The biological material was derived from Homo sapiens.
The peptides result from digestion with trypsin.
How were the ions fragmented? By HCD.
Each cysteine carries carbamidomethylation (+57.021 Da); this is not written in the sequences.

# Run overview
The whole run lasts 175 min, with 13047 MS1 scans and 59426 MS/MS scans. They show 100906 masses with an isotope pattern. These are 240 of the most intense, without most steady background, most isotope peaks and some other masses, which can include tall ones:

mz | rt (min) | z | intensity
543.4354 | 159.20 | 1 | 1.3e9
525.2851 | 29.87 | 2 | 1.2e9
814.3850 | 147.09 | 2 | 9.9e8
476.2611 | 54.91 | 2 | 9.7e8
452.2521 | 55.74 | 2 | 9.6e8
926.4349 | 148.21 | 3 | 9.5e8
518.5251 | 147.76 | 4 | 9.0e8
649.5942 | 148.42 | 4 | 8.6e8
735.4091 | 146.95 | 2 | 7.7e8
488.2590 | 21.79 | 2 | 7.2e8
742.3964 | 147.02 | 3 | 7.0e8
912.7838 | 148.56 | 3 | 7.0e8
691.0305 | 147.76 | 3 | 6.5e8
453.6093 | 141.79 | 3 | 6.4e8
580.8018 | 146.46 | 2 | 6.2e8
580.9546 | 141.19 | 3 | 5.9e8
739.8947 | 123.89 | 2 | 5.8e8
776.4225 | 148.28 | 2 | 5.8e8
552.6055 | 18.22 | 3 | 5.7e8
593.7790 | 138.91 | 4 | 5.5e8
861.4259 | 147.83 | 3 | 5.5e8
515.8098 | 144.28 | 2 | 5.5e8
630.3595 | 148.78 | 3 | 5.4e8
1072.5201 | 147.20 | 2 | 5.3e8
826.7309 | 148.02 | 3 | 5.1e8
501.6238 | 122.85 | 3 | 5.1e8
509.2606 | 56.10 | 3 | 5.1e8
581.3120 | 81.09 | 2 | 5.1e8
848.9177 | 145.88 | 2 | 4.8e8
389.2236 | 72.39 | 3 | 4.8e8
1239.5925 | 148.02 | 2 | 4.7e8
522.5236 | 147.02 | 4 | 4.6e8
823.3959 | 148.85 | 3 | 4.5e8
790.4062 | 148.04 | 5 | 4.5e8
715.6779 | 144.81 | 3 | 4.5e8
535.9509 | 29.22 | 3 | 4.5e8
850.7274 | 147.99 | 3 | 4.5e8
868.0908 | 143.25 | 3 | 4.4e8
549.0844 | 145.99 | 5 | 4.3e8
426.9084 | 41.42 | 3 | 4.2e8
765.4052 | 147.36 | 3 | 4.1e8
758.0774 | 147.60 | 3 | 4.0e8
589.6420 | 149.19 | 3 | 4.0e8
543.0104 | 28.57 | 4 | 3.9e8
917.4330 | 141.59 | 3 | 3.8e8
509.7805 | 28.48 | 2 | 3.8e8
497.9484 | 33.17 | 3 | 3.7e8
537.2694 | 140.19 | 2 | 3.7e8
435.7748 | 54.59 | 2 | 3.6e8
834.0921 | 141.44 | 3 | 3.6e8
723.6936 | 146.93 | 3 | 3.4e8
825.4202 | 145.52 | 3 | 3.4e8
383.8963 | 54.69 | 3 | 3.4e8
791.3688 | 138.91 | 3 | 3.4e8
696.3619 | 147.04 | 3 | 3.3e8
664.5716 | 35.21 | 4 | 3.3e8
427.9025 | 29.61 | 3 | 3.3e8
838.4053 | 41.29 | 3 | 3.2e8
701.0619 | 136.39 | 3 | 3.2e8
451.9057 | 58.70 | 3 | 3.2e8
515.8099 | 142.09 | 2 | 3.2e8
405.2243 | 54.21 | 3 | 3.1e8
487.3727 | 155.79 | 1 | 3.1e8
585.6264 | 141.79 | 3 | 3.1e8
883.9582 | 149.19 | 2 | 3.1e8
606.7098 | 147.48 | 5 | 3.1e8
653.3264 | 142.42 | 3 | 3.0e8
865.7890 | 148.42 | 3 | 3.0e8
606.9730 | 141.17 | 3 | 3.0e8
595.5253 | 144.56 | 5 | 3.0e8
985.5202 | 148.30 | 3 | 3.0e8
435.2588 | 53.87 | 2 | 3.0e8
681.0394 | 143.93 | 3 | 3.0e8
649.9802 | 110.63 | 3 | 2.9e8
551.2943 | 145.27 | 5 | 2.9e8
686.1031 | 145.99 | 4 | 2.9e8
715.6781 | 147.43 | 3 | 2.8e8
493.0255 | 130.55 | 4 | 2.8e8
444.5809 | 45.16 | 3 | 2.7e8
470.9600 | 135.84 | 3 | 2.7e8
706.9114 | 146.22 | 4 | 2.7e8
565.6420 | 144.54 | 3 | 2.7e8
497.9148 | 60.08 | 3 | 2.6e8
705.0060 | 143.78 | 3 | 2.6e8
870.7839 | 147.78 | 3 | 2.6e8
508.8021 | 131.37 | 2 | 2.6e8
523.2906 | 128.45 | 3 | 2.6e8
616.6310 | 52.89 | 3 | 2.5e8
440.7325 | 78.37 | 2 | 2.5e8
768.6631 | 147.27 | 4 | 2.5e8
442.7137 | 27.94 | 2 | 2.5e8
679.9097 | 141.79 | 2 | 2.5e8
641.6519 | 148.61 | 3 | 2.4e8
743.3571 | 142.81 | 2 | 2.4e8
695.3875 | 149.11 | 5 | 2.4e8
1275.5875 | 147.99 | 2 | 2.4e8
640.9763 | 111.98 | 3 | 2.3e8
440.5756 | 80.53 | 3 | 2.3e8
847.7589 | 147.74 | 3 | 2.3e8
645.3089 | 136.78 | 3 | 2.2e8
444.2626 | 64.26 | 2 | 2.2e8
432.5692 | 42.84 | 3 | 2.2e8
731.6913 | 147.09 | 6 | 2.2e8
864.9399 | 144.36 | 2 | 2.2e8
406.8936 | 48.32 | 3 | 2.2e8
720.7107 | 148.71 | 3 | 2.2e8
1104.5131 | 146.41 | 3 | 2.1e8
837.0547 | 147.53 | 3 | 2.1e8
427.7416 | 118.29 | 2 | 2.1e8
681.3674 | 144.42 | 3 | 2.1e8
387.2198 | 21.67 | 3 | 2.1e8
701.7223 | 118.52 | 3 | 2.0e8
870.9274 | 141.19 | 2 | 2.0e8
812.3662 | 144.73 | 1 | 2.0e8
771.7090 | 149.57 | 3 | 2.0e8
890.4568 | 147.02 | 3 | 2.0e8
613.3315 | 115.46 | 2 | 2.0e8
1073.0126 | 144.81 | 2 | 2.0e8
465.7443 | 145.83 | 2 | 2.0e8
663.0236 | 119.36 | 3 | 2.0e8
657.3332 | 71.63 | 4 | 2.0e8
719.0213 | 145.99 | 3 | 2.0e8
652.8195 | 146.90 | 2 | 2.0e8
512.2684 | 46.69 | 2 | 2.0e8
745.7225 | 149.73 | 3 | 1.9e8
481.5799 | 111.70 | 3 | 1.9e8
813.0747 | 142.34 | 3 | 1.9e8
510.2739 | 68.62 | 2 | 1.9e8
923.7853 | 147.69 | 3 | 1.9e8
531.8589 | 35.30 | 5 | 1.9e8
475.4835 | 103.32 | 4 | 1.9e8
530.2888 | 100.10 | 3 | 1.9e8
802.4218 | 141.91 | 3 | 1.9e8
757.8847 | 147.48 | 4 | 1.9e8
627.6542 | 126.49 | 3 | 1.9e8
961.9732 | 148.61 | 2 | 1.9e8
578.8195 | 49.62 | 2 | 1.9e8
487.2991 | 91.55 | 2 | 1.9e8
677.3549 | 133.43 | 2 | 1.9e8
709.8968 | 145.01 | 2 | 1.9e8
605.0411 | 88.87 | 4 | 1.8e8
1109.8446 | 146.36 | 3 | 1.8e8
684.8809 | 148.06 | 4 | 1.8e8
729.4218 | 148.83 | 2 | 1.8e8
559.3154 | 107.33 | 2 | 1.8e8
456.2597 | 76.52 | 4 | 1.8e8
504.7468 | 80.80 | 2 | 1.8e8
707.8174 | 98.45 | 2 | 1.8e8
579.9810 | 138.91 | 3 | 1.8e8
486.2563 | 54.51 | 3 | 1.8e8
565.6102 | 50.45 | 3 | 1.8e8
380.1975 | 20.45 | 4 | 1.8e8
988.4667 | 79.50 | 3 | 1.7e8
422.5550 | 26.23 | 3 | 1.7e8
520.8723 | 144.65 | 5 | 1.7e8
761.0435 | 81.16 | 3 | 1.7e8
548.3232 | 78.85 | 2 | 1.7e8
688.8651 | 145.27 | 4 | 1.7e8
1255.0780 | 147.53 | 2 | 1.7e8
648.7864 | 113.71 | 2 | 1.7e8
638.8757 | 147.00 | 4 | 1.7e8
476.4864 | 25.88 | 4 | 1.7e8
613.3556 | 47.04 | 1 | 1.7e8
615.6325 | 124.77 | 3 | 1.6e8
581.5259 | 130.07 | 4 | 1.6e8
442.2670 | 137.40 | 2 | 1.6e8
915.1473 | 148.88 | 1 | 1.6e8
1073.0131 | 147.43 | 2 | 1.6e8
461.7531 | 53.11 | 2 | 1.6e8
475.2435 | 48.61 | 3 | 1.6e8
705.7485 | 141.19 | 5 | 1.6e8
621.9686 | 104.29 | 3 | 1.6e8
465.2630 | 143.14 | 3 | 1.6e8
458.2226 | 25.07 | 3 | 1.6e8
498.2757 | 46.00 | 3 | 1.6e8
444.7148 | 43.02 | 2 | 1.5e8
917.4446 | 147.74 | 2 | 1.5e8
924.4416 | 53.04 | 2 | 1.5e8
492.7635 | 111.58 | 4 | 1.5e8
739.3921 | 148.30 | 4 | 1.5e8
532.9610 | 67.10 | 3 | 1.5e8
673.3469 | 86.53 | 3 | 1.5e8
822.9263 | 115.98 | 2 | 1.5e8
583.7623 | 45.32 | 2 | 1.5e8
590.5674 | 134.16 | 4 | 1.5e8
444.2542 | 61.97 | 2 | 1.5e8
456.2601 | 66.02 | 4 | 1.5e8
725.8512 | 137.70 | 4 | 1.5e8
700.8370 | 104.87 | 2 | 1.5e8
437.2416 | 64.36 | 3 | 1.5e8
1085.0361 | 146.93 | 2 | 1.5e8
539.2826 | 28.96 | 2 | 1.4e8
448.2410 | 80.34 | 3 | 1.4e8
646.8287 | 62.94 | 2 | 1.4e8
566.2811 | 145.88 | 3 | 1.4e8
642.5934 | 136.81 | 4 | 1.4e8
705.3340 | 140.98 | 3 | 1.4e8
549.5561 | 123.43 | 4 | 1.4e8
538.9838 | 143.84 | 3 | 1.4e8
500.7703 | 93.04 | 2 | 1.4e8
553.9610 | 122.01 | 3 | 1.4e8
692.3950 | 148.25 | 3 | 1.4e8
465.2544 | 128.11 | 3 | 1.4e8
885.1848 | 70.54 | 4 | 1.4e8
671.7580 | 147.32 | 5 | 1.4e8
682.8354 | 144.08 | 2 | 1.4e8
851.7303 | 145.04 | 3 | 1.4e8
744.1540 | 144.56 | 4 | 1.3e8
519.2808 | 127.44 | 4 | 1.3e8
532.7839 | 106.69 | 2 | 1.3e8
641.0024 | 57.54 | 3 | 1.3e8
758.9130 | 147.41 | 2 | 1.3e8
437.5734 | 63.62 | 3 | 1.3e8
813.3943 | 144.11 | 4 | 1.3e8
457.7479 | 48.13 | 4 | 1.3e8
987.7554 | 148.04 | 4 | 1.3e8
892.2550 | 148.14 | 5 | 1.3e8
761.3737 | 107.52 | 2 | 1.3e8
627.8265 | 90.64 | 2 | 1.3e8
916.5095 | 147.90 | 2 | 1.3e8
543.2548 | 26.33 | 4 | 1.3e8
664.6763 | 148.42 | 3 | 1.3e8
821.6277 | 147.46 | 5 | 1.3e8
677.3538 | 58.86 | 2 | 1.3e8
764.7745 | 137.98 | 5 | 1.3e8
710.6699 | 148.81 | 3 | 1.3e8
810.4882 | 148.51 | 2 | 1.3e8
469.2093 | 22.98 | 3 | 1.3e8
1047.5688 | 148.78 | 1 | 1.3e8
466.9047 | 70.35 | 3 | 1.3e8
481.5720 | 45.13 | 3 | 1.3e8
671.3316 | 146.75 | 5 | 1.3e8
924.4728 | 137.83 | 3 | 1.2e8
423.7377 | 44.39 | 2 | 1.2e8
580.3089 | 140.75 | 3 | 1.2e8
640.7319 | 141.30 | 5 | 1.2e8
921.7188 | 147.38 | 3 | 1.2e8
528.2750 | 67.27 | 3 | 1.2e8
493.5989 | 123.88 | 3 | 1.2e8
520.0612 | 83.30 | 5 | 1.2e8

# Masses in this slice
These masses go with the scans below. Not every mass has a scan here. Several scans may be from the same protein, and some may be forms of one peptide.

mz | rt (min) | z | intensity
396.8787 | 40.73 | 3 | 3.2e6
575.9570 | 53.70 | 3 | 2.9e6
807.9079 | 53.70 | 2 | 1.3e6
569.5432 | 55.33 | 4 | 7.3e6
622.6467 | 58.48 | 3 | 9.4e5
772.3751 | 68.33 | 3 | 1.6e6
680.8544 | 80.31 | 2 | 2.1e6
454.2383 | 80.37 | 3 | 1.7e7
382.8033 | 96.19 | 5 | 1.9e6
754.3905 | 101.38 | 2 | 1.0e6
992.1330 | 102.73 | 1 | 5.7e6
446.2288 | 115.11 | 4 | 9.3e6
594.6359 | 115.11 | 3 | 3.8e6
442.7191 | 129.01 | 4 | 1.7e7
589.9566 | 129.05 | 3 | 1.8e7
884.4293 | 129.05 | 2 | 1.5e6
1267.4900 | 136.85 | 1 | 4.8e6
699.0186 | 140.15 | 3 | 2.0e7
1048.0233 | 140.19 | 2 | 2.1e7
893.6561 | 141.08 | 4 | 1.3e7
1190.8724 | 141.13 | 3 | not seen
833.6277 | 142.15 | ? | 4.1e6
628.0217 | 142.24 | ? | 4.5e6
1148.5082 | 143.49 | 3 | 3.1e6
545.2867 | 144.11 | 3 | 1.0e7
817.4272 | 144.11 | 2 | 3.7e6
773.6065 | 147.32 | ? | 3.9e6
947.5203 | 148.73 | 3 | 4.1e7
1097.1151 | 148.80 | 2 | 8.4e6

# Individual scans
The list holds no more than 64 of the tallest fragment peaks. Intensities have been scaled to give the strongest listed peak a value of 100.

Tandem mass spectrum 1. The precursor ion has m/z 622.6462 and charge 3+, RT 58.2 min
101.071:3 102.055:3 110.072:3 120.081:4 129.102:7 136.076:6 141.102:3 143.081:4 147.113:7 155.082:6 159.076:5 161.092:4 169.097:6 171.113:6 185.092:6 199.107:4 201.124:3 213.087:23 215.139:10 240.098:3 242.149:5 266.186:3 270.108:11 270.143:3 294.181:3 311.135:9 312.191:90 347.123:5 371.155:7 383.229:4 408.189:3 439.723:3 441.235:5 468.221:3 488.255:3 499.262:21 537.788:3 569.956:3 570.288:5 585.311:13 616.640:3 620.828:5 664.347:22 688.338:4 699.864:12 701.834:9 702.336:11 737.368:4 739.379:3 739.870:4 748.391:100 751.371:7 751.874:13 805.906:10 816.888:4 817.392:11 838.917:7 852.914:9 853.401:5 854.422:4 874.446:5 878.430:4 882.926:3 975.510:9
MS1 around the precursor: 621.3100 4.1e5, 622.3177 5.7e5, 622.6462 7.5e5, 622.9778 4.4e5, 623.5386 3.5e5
Peptide call: TGPDPASAPGRGNYGPPVR - 0.90
Peak labels:
136.08 imm(Y)
159.08 b2
270.11 internal-GPD
294.18 internal-PPV
371.16 b4
569.96 y17 3+
570.29 y17 3+ M+1
585.31 y11 2+
616.64 p-H2O 3+
620.83 y12 2+
664.35 y13 2+
699.86 y14 2+
739.38 y15-H2O 2+
739.87 y15-NH3 2+
748.39 y15 2+
805.91 y16 2+
854.42 y17 2+

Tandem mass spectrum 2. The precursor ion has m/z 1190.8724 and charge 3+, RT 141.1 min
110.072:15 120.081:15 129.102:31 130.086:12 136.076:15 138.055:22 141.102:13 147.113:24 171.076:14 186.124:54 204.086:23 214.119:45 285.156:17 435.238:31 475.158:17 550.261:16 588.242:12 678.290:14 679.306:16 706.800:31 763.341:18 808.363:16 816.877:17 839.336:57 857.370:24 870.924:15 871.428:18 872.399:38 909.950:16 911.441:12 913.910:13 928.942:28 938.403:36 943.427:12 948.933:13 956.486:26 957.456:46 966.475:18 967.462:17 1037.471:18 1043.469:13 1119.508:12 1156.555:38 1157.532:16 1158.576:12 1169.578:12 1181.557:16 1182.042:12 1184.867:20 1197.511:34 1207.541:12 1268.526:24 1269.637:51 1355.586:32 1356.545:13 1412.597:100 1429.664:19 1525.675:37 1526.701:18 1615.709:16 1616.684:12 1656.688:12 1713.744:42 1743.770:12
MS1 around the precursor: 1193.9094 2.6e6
Peptide call: NVAGDGVNRCILCGEQLGMLGSACVVCEDCKK selected as M+1 - 0.99
Peak labels:
129.10 y1-H2O
130.09 y1-NH3
147.11 y1
186.12 a2
214.12 b2
285.16 b3
435.24 y3
475.16 internal-CGEQ
550.26 y4
678.29 y11 2+
679.31 y5
706.80 y12 2+
763.34 y13 2+
808.36 b15 2+
839.34 y6
857.37 y15 2+
872.40 b16 2+
913.91 y16 2+
928.94 b17 2+
938.40 y7
948.93 b18-NH3 2+
957.46 b18 2+
1037.47 y8
1043.47 b10
1119.51 y30 3+
1156.56 b11
1184.87 p-NH3 3+
1197.51 y9
1207.54 y21 2+
1268.53 y10
1269.64 b12
1355.59 y11
1412.60 y12
1429.66 b13
1525.68 y13
1615.71 b15
1713.74 y15
1743.77 b16

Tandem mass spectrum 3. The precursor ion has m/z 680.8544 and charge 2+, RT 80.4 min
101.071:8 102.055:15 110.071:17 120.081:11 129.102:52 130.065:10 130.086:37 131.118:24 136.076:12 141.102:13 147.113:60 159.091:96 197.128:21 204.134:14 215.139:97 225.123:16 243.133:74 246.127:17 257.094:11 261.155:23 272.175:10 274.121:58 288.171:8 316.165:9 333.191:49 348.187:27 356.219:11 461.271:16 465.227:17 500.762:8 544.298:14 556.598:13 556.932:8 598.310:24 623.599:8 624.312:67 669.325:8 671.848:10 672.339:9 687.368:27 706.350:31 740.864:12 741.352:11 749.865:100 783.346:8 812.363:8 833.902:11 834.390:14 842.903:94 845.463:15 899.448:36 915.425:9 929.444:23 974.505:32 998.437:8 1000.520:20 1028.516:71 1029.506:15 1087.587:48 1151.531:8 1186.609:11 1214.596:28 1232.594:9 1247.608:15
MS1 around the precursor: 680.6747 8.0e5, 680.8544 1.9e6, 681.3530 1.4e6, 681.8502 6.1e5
Peptide call: ICIEQREVWK - 0.99
Peak labels:
101.07 imm(Q)
102.06 imm(E)
129.10 y1-H2O
130.09 y1-NH3
147.11 y1
159.09 imm(W)
246.13 a2
274.12 b2
316.17 y2-NH3
333.19 y2
465.23 b7 2+
544.30 y8 2+
624.31 y9 2+
671.85 p-H2O 2+
672.34 p-NH3 2+
845.46 y6
929.44 b7
974.51 y7
1000.52 a8
1028.52 b8
1087.59 y8
1186.61 a9
1214.60 b9
1247.61 y9
Probably co-isolated: ELLWSSEHRSQPELSGGK (3+, m/z 680.68): y2 204.13, b2 243.13, y3 261.16, y4 348.19, b3 356.22, y5 461.27, y7 687.37

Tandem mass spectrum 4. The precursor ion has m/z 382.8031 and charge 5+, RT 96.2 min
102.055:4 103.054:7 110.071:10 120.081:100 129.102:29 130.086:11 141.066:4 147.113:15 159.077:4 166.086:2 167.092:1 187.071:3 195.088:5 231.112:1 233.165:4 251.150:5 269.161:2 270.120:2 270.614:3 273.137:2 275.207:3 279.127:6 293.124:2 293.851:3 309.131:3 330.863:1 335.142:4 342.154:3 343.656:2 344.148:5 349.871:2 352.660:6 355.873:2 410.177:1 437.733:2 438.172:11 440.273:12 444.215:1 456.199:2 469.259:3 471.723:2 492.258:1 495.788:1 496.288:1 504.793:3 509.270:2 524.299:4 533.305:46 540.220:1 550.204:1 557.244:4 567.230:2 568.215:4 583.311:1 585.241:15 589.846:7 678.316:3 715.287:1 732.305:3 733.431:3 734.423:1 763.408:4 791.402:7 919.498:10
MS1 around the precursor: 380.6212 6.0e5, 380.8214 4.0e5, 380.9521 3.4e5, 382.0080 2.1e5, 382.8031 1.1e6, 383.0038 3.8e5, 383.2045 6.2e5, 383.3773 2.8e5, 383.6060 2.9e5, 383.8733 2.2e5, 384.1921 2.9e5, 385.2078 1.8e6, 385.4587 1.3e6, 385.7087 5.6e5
Peptide call: FGHNEFIGETRFSLKK - 0.99
Peak labels:
102.06 imm(E)
110.07 imm(H)
120.08 imm(F)
129.10 y1-H2O
130.09 y1-NH3
147.11 y1
159.08 internal-GE-CO
167.09 internal-GH-CO
187.07 internal-GE
195.09 internal-GH
275.21 y2
293.12 b5 2+
293.85 y7 3+
309.13 internal-GHN
342.15 b3
355.87 y9 3+
438.17 internal-GHNE
440.27 y7 2+
456.20 b4
492.26 internal-TRFS
495.79 y8-H2O 2+
496.29 y8-H2O 2+ M+1
504.79 y8 2+
524.30 y9-H2O 2+
533.31 y9 2+
557.24 a5
567.23 b5-H2O
568.22 b5-NH3
585.24 b5
589.85 y10 2+
715.29 b6-NH3
732.31 b6

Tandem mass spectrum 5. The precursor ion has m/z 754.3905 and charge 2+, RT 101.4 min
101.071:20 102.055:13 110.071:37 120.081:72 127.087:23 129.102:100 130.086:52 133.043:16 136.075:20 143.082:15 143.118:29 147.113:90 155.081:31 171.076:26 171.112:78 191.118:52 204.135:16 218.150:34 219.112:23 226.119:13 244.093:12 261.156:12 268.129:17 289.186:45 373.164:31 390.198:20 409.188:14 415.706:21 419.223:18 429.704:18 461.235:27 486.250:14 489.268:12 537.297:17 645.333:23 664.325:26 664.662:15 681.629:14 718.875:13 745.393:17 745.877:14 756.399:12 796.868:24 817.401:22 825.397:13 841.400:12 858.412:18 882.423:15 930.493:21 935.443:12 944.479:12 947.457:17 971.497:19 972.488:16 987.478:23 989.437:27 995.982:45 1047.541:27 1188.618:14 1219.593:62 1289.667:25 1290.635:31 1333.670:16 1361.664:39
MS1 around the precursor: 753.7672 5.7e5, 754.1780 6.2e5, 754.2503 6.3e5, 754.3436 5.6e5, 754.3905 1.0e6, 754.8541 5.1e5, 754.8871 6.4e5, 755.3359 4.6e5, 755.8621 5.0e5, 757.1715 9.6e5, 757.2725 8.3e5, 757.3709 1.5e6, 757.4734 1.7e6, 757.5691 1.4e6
Peptide call: AFTDTERLIGDAAK - 0.99
Peak labels:
102.06 imm(E)
120.08 imm(F)
129.10 y1-H2O
130.09 y1-NH3
143.08 internal-AA
143.12 internal-IG-CO
147.11 y1
171.11 internal-IG
191.12 a2
218.15 y2
219.11 b2
244.09 internal-GDA
289.19 y3
461.24 y5
537.30 y10 2+
645.33 y12 2+
718.88 y13 2+
745.39 p-H2O 2+
745.88 p-NH3 2+
1047.54 b9
1188.62 y11
1219.59 b11
1289.67 y12
1290.64 b12
1333.67 a13
1361.66 b13

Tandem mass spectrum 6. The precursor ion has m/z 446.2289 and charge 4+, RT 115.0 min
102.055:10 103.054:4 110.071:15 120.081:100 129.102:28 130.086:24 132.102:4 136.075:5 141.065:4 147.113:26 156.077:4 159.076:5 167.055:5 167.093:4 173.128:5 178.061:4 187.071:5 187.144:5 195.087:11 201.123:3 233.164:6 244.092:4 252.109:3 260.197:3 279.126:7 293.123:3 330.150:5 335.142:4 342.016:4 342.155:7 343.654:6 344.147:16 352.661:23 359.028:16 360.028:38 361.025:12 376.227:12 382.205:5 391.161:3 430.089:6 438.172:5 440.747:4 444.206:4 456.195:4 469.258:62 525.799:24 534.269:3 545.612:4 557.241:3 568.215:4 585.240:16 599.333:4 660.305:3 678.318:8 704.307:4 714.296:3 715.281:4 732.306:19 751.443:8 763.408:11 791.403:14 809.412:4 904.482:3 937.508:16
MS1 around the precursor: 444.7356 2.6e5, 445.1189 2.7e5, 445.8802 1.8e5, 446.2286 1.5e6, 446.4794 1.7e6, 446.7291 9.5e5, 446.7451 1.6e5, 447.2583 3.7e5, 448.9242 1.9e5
Compared with scan 4, the neutral mass is about 128.09 Da lighter. Recurring here: scan 4's b3, b4, b5, b5 2+, b6 and y1. Moved by the same mass, divided by the ion's charge: scan 4's y7 2+ to 376.23 (y6 2+ here), y8 2+ to 440.75 (y7 2+ here), y9 2+ to 469.26 (y8 2+ here), y10 2+ to 525.80 (y9 2+ here).
Peptide call: FGHNEFIGETRFSLK - 0.99
Peak labels:
102.06 imm(E)
110.07 imm(H)
120.08 imm(F)
129.10 y1-H2O
130.09 y1-NH3
147.11 y1
159.08 internal-GE-CO
167.09 internal-GH-CO
173.13 internal-SL-CO
187.07 internal-GE
195.09 internal-GH
201.12 internal-SL
244.09 internal-NE
252.11 internal-HN
260.20 y2
293.12 b5 2+
342.16 b3
376.23 y6 2+
391.16 internal-NEF
438.17 internal-GHNE
440.75 y7 2+
456.20 b4
469.26 y8 2+
525.80 y9 2+
534.27 internal-ETRF
545.61 y14 3+
568.22 b5-NH3
585.24 b5
599.33 y10 2+
714.30 b6-H2O
715.28 b6-NH3
732.31 b6
751.44 y6
937.51 y8

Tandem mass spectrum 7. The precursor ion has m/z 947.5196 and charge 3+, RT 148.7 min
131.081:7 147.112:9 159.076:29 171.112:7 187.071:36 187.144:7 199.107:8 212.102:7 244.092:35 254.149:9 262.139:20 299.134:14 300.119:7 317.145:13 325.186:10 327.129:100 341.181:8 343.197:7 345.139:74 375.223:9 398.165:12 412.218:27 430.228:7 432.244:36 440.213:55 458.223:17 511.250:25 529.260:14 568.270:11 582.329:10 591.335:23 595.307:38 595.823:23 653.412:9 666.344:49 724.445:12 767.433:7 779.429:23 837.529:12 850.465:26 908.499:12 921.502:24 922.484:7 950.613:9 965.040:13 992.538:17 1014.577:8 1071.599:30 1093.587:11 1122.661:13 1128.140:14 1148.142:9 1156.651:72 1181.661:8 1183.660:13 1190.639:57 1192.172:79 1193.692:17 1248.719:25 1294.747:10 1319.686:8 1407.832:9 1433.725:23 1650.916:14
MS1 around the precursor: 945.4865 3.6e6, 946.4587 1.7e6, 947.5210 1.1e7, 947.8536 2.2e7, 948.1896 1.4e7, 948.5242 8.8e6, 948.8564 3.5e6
Peptide call: DAGTIAGLNVLRIINEPTAAAIAYGLDK - 0.99
Peak labels:
147.11 y1
159.08 a2
171.11 internal-GL
187.07 b2
199.11 internal-PT
244.09 b3
262.14 y2
317.15 a4
327.13 b4-H2O
341.18 internal-PTAA
343.20 internal-AGTI
345.14 b4
375.22 y3
412.22 internal-PTAAA
430.23 a5
432.24 y4
440.21 b5-H2O
458.22 b5
511.25 b6-H2O
529.26 b6
568.27 b7-H2O
582.33 b12-H2O 2+
591.34 b12 2+
595.31 y5
595.82 y12 2+
666.34 y6
779.43 y7
850.47 y8
908.50 y17 2+
921.50 y9
965.04 y18 2+
992.54 y10
1014.58 y19 2+
1071.60 y20 2+
1093.59 y11
1128.14 y21 2+
1148.14 y22-NH3 2+
1156.65 y22 2+
1181.66 b12
1183.66 y23-NH3 2+
1190.64 y12
1192.17 y23 2+
1248.72 y24 2+
1294.75 b13
1319.69 y13
1407.83 b14
1433.73 y14
1650.92 b16

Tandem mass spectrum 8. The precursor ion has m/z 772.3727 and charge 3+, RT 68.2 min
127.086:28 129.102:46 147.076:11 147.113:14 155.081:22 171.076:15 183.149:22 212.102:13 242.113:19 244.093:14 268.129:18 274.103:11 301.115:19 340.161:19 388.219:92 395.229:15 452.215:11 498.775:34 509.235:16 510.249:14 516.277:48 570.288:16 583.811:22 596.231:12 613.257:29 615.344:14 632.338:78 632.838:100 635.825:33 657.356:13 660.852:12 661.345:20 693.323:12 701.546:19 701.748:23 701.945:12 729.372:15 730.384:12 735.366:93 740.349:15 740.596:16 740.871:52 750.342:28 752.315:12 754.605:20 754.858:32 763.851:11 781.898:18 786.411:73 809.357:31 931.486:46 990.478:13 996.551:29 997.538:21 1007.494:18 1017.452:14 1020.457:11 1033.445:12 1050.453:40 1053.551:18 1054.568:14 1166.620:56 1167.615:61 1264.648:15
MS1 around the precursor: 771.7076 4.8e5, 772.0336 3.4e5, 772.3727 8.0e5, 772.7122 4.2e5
Peptide call: unknown

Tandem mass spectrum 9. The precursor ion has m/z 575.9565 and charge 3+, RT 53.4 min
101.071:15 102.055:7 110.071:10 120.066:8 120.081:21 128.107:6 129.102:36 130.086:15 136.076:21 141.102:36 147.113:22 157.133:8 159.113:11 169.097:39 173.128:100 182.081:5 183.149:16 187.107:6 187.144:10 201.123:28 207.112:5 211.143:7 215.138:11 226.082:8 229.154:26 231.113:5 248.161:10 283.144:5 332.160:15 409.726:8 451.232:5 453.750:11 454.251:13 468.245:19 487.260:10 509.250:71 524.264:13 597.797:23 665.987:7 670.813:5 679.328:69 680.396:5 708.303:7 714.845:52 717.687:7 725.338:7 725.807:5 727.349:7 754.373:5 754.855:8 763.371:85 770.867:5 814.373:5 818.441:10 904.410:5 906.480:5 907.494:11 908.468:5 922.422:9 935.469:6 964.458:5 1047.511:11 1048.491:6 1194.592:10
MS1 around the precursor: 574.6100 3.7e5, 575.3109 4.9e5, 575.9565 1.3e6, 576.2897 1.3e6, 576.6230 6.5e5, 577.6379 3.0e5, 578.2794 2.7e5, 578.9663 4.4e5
Peptide call: TVPAYFNDSQRQATK - 0.99
Peak labels:
101.07 imm(Q)
120.08 imm(F)
129.10 y1-H2O
130.09 y1-NH3
136.08 imm(Y)
141.10 internal-PA-CO
147.11 y1
169.10 internal-PA
173.13 a2
201.12 b2
248.16 y2
332.16 internal-PAY
409.73 y7 2+
509.25 y13 3+
524.26 y9 2+
597.80 y10 2+
670.81 y11-NH3 2+
679.33 y11 2+
714.85 y12 2+
754.37 y13-H2O 2+
754.86 y13-NH3 2+
763.37 y13 2+
818.44 y7
1047.51 y9
1194.59 y10

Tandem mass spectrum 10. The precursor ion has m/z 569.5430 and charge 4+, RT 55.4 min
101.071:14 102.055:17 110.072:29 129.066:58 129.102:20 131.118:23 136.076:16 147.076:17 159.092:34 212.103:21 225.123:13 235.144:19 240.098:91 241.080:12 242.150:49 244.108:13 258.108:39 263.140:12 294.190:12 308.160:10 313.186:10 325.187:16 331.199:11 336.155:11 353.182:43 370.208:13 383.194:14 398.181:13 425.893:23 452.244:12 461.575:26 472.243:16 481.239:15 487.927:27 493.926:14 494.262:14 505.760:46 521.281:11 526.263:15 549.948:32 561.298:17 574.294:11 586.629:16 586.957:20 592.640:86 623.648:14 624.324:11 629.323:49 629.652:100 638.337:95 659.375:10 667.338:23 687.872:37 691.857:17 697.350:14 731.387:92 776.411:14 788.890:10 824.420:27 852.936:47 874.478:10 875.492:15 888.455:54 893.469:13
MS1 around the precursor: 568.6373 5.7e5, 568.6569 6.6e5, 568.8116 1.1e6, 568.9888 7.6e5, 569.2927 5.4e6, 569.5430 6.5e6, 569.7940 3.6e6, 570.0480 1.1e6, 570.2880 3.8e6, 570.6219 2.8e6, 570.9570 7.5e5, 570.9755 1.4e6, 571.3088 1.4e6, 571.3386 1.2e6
Peptide call: EQLQAGWSVHPGGQPDRQRK selected as M+1 - 0.90
Peak labels:
101.07 imm(Q)
102.06 a1
110.07 imm(H)
129.07 internal-AG
129.10 y1-H2O
159.09 imm(W)
212.10 internal-PGG
240.10 b2-H2O
241.08 b2-NH3
242.15 internal-QL
244.11 internal-GW
258.11 b2
294.19 y4 2+
313.19 internal-LQA
353.18 b3-H2O
370.21 internal-QLQ
425.89 y11 3+
481.24 b4-H2O
487.93 y13 3+
521.28 y9 2+
549.95 y14 3+
561.30 y10-NH3 2+
592.64 y16 3+
638.34 y11 2+
687.87 y12 2+
731.39 y13 2+
824.42 y14 2+
852.94 y15 2+
888.46 y16 2+

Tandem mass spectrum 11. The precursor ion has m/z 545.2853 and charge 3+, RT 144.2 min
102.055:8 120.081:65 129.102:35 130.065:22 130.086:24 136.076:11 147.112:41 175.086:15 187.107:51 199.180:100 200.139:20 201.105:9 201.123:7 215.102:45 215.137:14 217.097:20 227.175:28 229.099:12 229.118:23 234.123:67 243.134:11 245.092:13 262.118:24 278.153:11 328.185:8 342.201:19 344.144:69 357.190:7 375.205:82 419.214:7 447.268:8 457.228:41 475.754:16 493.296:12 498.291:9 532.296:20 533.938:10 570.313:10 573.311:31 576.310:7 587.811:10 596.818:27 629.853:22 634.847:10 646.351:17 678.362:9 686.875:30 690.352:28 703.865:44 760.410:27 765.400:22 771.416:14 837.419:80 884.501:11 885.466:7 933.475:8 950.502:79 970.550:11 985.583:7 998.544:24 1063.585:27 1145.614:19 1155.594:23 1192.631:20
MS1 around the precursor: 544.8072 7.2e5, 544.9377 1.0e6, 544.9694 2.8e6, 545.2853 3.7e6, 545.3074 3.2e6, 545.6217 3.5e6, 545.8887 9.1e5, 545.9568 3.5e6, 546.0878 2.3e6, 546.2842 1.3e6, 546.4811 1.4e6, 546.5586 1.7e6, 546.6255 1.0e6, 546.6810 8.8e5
Peptide call: NFNICLERVIPMK - 0.90
Peak labels:
102.06 imm(E)
120.08 imm(F)
129.10 y1-H2O
130.09 y1-NH3
147.11 y1
234.12 a2
245.09 b2-NH3
262.12 b2
278.15 y2
375.21 y3
493.30 y8 2+
573.31 y9 2+
629.85 y10 2+
678.36 y11-NH3 2+
686.88 y11 2+
760.41 y12 2+
985.58 y8
1145.61 y9
Probably co-isolated: ILDVEIIFNERGSK (3+, m/z 544.97): b2 227.18, b3 342.20, y4 447.27, b5 570.31, y5 576.31, y6 690.35, y7 837.42, y8 950.50, y9 1063.59, y10 1192.63

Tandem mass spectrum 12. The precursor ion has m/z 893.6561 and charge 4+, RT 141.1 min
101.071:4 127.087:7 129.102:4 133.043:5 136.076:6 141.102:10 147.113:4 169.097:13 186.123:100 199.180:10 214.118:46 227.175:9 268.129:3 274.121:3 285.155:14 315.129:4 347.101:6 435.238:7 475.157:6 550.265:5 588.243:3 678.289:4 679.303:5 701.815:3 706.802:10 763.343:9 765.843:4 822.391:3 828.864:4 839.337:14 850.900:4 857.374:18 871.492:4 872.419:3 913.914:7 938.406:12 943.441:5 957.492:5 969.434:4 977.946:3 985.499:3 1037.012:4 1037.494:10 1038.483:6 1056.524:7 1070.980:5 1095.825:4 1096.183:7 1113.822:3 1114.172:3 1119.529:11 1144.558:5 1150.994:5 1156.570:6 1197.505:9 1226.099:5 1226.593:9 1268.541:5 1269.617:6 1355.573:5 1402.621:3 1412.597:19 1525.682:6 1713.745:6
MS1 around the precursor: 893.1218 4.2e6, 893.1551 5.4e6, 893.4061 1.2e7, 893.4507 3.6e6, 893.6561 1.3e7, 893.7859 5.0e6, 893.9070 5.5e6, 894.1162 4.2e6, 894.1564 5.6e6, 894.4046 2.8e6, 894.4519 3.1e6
Peptide call: NVAGDGVNRCILCGEQLGMLGSACVVCEDCKK selected as M+2 - 0.98
Peak labels:
101.07 imm(Q)
129.10 y1-H2O
133.04 imm(C(cam))
147.11 y1
186.12 a2
199.18 internal-IL-CO
214.12 b2
227.18 internal-IL
268.13 b3-NH3
274.12 internal-CI
285.16 b3
315.13 internal-GEQ
347.10 internal-CGE
435.24 y3
475.16 internal-CGEQ
550.27 y4
678.29 y11 2+
679.30 y5
706.80 y12 2+
763.34 y13 2+
828.86 y14 2+
839.34 y6
857.37 y15 2+
913.91 y16 2+
938.41 y7
969.43 y17-NH3 2+
977.95 y17 2+
1038.48 y27 3+
1070.98 y19 2+
1095.83 y29 3+
1150.99 y20 2+
1197.51 y9
1268.54 y10
1355.57 y11
1412.60 y12
1525.68 y13
1713.75 y15

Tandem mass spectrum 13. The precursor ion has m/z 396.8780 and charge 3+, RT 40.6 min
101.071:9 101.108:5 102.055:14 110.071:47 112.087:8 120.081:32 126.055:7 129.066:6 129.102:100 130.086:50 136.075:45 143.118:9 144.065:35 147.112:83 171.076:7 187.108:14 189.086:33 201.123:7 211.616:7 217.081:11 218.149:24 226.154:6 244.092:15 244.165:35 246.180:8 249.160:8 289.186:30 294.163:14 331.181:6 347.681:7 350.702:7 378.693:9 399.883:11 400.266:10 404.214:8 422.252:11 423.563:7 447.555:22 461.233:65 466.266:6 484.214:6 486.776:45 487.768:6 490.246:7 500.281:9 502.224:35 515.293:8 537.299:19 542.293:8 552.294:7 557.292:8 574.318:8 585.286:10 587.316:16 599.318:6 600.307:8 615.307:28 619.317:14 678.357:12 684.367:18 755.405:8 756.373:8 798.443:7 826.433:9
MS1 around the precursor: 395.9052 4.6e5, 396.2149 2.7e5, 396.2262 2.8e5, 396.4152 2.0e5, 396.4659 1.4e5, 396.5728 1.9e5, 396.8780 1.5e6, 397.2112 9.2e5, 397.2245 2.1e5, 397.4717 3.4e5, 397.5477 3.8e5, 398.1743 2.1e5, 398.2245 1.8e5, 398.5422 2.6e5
Relative to scan 5, the neutral mass is about 319.15 Da lighter. Shared peaks include scan 5's y1, y2, y3, y5 and y10 2+.
Peptide call: DTERLIGDAAK - 0.99
Peak labels:
101.11 imm(K)
102.06 imm(E)
112.09 imm(R-NH3)
129.10 y1-H2O
130.09 y1-NH3
147.11 y1
189.09 a2
201.12 y2-NH3
217.08 b2
218.15 y2
244.09 internal-GDA
289.19 y3
404.21 y4
422.25 y8 2+
461.23 y5
484.21 b4-H2O
486.78 y9 2+
500.28 internal-TERL
502.22 b4
537.30 y10 2+
557.29 y6-NH3
574.32 y6
587.32 a5
615.31 b5

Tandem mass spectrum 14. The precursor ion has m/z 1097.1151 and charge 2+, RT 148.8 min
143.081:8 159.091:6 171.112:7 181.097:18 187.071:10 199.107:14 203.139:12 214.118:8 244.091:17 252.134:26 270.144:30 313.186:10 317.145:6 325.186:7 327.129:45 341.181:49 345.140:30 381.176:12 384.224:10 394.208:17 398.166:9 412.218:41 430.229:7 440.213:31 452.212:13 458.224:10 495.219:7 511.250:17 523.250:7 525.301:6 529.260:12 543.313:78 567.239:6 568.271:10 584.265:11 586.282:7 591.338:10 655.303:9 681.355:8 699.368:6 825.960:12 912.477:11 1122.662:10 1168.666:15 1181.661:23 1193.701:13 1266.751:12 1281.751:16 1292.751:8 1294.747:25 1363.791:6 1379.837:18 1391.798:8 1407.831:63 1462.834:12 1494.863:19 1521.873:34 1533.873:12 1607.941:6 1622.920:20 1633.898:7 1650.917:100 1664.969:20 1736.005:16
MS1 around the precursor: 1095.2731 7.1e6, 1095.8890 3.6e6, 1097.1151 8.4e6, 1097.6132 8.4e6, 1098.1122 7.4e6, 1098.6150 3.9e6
Compared with scan 7, the neutral mass is about 647.32 Da lighter. Shared peaks include scan 7's b4, b5, b6, b12, b12 2+, b13, b14 and b16. Shifted by that mass: scan 7's y8 to 203.14 (y2 here), y12 to 543.31 (y6 here).
Peptide call: DAGTIAGLNVLRIINEPTAAAI - 0.99
Peak labels:
143.08 internal-AA
171.11 internal-GL
181.10 internal-PT-H2O
187.07 b2
199.11 internal-PT
203.14 y2
214.12 internal-NV
244.09 b3
252.13 internal-PTA-H2O
270.14 internal-PTA
317.15 a4
327.13 b4-H2O
341.18 internal-PTAA
345.14 b4
384.22 internal-GLNV
412.22 internal-PTAAA
430.23 a5
440.21 b5-H2O
458.22 b5
511.25 b6-H2O
525.30 y6-H2O
529.26 b6
543.31 y6
568.27 b7-H2O
586.28 b7
591.34 b12 2+
681.36 b8-H2O
699.37 b8
825.96 b16 2+
912.48 b10
1168.67 y11
1181.66 b12
1266.75 a13
1281.75 y12
1294.75 b13
1363.79 y13-NH3
1379.84 a14
1407.83 b14
1494.86 y14
1521.87 b15
1607.94 y15
1622.92 a16
1633.90 b16-NH3
1650.92 b16
1664.97 y16
1736.01 y17

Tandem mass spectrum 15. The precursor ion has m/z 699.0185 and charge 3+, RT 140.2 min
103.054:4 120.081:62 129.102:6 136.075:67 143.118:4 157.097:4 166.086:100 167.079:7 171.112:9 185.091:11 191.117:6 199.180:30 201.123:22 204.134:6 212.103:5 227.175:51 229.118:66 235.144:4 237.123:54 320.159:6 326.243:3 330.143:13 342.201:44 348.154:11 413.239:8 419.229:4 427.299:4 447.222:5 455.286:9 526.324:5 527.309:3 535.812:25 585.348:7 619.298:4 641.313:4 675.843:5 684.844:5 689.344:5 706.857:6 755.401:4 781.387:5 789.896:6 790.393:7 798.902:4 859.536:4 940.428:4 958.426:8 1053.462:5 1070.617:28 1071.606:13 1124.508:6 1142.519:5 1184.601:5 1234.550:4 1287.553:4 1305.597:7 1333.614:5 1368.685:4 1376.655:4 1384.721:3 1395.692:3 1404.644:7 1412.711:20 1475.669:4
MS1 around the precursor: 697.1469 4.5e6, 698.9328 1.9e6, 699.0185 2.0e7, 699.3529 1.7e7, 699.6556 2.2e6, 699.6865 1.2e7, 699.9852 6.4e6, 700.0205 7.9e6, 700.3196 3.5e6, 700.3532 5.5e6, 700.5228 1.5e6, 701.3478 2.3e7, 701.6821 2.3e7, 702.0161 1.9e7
Peptide call: VEIIANDQGNRTTPSYVAF - 0.80; else VEILANDQGNRTTPSYVAF - 0.20
I/L variants: identical fragment masses.
Peak labels (first sequence):
120.08 imm(F)
136.08 imm(Y)
143.12 internal-VA-CO
157.10 internal-PS-CO
166.09 y1
171.11 internal-VA
185.09 internal-PS
199.18 internal-II-CO
201.12 a2
227.18 internal-II
229.12 b2
237.12 y2
330.14 internal-PSY-H2O
342.20 b3
348.15 internal-PSY
447.22 internal-PSYV
455.29 b4
526.32 b5
706.86 b13 2+
789.90 b15-H2O 2+
790.39 b15-NH3 2+
798.90 b15 2+
1384.72 a13
1395.69 b13-NH3
1412.71 b13

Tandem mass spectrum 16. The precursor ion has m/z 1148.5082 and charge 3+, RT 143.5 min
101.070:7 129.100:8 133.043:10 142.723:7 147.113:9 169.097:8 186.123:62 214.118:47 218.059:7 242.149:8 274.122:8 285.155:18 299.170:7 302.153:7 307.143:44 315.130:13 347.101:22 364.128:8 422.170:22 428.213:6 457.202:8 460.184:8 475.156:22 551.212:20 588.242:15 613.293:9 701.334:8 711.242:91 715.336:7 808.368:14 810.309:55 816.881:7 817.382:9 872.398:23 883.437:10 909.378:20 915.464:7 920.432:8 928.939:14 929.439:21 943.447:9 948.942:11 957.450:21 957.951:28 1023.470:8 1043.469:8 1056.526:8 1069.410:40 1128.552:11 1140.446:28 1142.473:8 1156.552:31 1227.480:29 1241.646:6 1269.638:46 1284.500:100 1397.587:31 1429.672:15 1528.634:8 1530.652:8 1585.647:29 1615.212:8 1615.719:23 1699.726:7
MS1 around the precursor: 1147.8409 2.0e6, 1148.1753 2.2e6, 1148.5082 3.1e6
Peptide call: NVAGDGVNRCILCGEQLGMLGSACVVCEDCK selected as M+2 - 0.99
Peak labels:
101.07 imm(Q)
129.10 y1-H2O
133.04 imm(C(cam))
147.11 y1
186.12 a2
214.12 b2
218.06 internal-CG
242.15 internal-QL
274.12 internal-CI
285.16 b3
299.17 internal-QLG
302.15 internal-LGM
307.14 y2
315.13 internal-GEQ
347.10 internal-CGE
422.17 y3
428.21 internal-GEQL
457.20 b5
460.18 internal-LCGE
551.21 y4
613.29 b7
711.24 y5
715.34 b13 2+
808.37 b15 2+
810.31 y6
872.40 b16 2+
883.44 b9
909.38 y7
920.43 b17-NH3 2+
928.94 b17 2+
929.44 b17 2+ M+1
948.94 b18-NH3 2+
957.45 b18 2+
957.95 b18 2+ M+1
1043.47 b10
1069.41 y8
1128.55 a11
1140.45 y9
1156.55 b11
1227.48 y10
1241.65 a12
1269.64 b12
1284.50 y11
1397.59 y12
1429.67 b13
1528.63 y13
1585.65 y14
1615.72 b15

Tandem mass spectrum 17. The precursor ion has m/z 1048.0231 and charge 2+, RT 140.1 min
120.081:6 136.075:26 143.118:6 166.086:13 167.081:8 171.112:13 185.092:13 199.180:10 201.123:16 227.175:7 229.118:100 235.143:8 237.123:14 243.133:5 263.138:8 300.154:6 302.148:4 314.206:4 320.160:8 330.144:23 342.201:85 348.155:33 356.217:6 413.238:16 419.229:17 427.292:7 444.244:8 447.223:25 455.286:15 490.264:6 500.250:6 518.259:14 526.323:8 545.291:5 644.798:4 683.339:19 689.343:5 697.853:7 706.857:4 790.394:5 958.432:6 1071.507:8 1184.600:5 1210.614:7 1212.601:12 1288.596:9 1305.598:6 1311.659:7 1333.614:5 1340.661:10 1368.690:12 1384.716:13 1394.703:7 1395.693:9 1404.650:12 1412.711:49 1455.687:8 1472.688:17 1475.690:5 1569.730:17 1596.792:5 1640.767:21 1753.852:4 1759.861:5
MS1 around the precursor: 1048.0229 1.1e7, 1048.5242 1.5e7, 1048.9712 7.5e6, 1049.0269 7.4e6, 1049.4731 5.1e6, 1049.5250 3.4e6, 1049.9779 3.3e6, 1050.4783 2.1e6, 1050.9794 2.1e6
Peptide call: VEIIANDQGNRTTPSYVAF - 0.80; else VEILANDQGNRTTPSYVAF - 0.20
I/L variants: identical fragment masses.
Peak labels (first sequence):
120.08 imm(F)
136.08 imm(Y)
143.12 internal-VA-CO
166.09 y1
167.08 internal-PS-H2O
171.11 internal-VA
185.09 internal-PS
199.18 internal-II-CO
201.12 a2
227.18 internal-II
229.12 b2
235.14 internal-YV-CO
237.12 y2
243.13 internal-EI
263.14 internal-YV
300.15 internal-TTP
314.21 a3
330.14 internal-PSY-H2O
342.20 b3
348.16 internal-PSY
356.22 internal-EII
427.29 a4
447.22 internal-PSYV
455.29 b4
518.26 internal-PSYVA
526.32 b5
683.34 y6
697.85 b13-H2O 2+
706.86 b13 2+
790.39 b15-NH3 2+
1210.61 b11
1212.60 y11
1311.66 b12
1340.66 y12
1384.72 a13
1394.70 b13-H2O
1395.69 b13-NH3
1412.71 b13
1455.69 y13
1569.73 y14
1596.79 b15
1640.77 y15
1753.85 y16
1759.86 b16

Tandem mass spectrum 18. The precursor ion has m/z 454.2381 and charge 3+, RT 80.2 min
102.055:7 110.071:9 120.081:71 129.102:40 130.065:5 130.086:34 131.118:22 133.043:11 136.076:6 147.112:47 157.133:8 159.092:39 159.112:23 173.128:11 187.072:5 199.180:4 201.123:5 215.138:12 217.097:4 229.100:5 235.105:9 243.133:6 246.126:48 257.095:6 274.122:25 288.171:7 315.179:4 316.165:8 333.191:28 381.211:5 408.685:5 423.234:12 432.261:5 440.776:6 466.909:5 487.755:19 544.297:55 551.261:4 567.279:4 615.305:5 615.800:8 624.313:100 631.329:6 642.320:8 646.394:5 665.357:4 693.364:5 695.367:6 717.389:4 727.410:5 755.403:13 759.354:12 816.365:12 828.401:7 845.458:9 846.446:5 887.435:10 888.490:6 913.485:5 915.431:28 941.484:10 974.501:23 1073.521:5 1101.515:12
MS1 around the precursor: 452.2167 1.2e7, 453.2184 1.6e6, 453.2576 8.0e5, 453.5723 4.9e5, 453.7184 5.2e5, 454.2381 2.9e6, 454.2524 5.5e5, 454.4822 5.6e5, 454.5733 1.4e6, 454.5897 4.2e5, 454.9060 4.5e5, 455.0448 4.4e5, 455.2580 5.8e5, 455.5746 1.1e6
The same neutral mass as scan 3, in a different charge state and at about the same time. The peaks in common include that scan's b2, y1, y2, y6, y7, y8 2+ and y9 2+.
Peptide call: ICIEQREVWK - 0.99
Peak labels:
102.06 imm(E)
129.10 y1-H2O
130.09 y1-NH3
133.04 imm(C(cam))
147.11 y1
159.09 imm(W)
215.14 internal-IE-CO
243.13 internal-IE
246.13 a2
274.12 b2
315.18 y2-H2O
316.17 y2-NH3
333.19 y2
423.23 y6 2+
432.26 y3
487.76 y7 2+
544.30 y8 2+
615.31 y9-H2O 2+
615.80 y9-NH3 2+
624.31 y9 2+
845.46 y6
974.50 y7

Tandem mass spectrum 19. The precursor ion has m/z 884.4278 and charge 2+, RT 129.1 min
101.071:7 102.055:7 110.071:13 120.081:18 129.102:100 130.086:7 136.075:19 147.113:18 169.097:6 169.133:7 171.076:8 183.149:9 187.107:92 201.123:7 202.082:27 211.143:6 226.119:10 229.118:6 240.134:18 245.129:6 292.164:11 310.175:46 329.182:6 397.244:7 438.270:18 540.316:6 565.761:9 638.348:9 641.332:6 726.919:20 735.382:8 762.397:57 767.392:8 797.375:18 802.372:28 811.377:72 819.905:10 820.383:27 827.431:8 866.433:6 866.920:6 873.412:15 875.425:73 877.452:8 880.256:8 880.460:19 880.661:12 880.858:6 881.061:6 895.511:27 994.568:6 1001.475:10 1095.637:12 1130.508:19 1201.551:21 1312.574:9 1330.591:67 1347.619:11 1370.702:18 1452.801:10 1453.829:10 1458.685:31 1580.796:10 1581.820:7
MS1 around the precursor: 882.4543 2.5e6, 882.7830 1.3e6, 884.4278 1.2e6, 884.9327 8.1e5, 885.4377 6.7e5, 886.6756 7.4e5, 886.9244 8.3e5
Peptide call: EDIERMVQEAEKYK - 0.99
Peak labels:
101.07 imm(Q)
102.06 a1
129.10 y1-H2O
130.09 y1-NH3
136.08 imm(Y)
147.11 y1
201.12 internal-DI-CO
229.12 internal-DI
292.16 y2-H2O
310.18 y2
329.18 internal-AEK
438.27 y3
565.76 b9 2+
638.35 y5
641.33 y10 2+
762.40 y12 2+
767.39 y6
802.37 b13-H2O 2+
811.38 b13 2+
819.91 y13 2+
873.41 b7
875.43 p-H2O 2+
1001.48 b8
1130.51 b9
1201.55 b10
1312.57 b11-H2O
1330.59 b11
1458.69 b12

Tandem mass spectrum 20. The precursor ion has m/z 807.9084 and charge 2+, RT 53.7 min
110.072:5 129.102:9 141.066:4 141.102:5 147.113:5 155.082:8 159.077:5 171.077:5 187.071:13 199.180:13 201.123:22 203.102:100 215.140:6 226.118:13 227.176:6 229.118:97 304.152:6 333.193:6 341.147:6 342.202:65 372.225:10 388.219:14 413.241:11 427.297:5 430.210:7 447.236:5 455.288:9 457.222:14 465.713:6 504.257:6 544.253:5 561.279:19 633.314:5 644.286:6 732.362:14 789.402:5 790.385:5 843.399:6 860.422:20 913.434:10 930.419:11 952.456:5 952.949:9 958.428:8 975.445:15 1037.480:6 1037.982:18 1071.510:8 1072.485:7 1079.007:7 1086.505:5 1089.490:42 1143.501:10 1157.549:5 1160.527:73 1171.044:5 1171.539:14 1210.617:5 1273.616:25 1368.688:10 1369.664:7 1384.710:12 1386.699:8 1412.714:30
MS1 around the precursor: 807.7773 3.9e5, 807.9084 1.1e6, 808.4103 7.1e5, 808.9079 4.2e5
Peptide call: VEIIANDQGNRTTPS - 0.80; else VEILANDQGNRTTPS - 0.20
I/L variants: identical fragment masses.
Peak labels (first sequence):
199.18 internal-II-CO
201.12 a2
203.10 y2
227.18 internal-II
229.12 b2
304.15 y3
342.20 b3
455.29 b4
732.36 y7
843.40 y8-NH3
860.42 y8
958.43 y9-NH3
975.45 y9
1037.48 b10-NH3
1089.49 y10
1143.50 y11-NH3
1160.53 y11
1210.62 b11
1273.62 y12
1368.69 y13-H2O
1369.66 y13-NH3
1384.71 a13
1386.70 y13
1412.71 b13

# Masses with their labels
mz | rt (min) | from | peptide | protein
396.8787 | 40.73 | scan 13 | DTERLIGDAAK | HSPA8 (or a close relative)
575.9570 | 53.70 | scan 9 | TVPAYFNDSQRQATK | HSPA8 (or a close relative)
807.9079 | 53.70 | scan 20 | VEIIANDQGNRTTPS (I or L uncertain) | HSPA8 (or a close relative)
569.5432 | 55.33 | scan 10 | EQLQAGWSVHPGGQPDRQRK selected as M+1 | RPH3A
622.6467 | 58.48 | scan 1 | TGPDPASAPGRGNYGPPVR | RPH3A
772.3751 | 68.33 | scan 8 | unknown | -
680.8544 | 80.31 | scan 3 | ICIEQREVWK | RPH3A
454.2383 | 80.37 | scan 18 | ICIEQREVWK | RPH3A
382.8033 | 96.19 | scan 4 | FGHNEFIGETRFSLKK | RPH3A
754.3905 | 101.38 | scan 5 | AFTDTERLIGDAAK | HSPA8 (or a close relative)
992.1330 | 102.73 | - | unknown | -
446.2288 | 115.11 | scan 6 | FGHNEFIGETRFSLK | RPH3A
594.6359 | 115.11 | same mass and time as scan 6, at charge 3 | FGHNEFIGETRFSLK | RPH3A
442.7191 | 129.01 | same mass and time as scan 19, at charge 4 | EDIERMVQEAEKYK | HSPA8
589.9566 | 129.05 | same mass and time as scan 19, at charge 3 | EDIERMVQEAEKYK | HSPA8
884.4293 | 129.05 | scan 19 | EDIERMVQEAEKYK | HSPA8
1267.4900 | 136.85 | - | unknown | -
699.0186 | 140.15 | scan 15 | VEIIANDQGNRTTPSYVAF (I or L uncertain) | HSPA8 (or a close relative)
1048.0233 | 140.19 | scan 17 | VEIIANDQGNRTTPSYVAF (I or L uncertain) | HSPA8 (or a close relative)
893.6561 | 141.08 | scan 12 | NVAGDGVNRCILCGEQLGMLGSACVVCEDCKK selected as M+2 | RPH3A
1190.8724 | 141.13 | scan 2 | NVAGDGVNRCILCGEQLGMLGSACVVCEDCKK selected as M+1 | RPH3A
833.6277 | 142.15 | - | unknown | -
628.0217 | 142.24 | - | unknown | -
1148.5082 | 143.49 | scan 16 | NVAGDGVNRCILCGEQLGMLGSACVVCEDCK selected as M+2 | RPH3A
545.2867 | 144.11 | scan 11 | NFNICLERVIPMK | RPH3A
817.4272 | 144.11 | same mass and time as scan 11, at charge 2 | NFNICLERVIPMK | RPH3A
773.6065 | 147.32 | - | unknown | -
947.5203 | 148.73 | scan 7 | DAGTIAGLNVLRIINEPTAAAIAYGLDK | HSPA8
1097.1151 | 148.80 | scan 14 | DAGTIAGLNVLRIINEPTAAAI | HSPA8

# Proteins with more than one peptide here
- Scans 1, 2, 3, 4, 6, 10, 11, 12, 16 and 18: 8 peptides of Rabphilin-3A (RPH3A, Q9Y2J0). These scans cover residues 27-46, 89-120, 142-151, 216-234, 488-503 and 511-523 of its 694 residues.
- Scans 5, 7, 9, 13, 14, 15, 17, 19 and 20: 8 peptides of Heat shock cognate 71 kDa protein (HSPA8, P11142). These scans cover residues 26-56, 145-187 and 513-526 of its 646 residues. 5 of the peptides could also come from a close relative.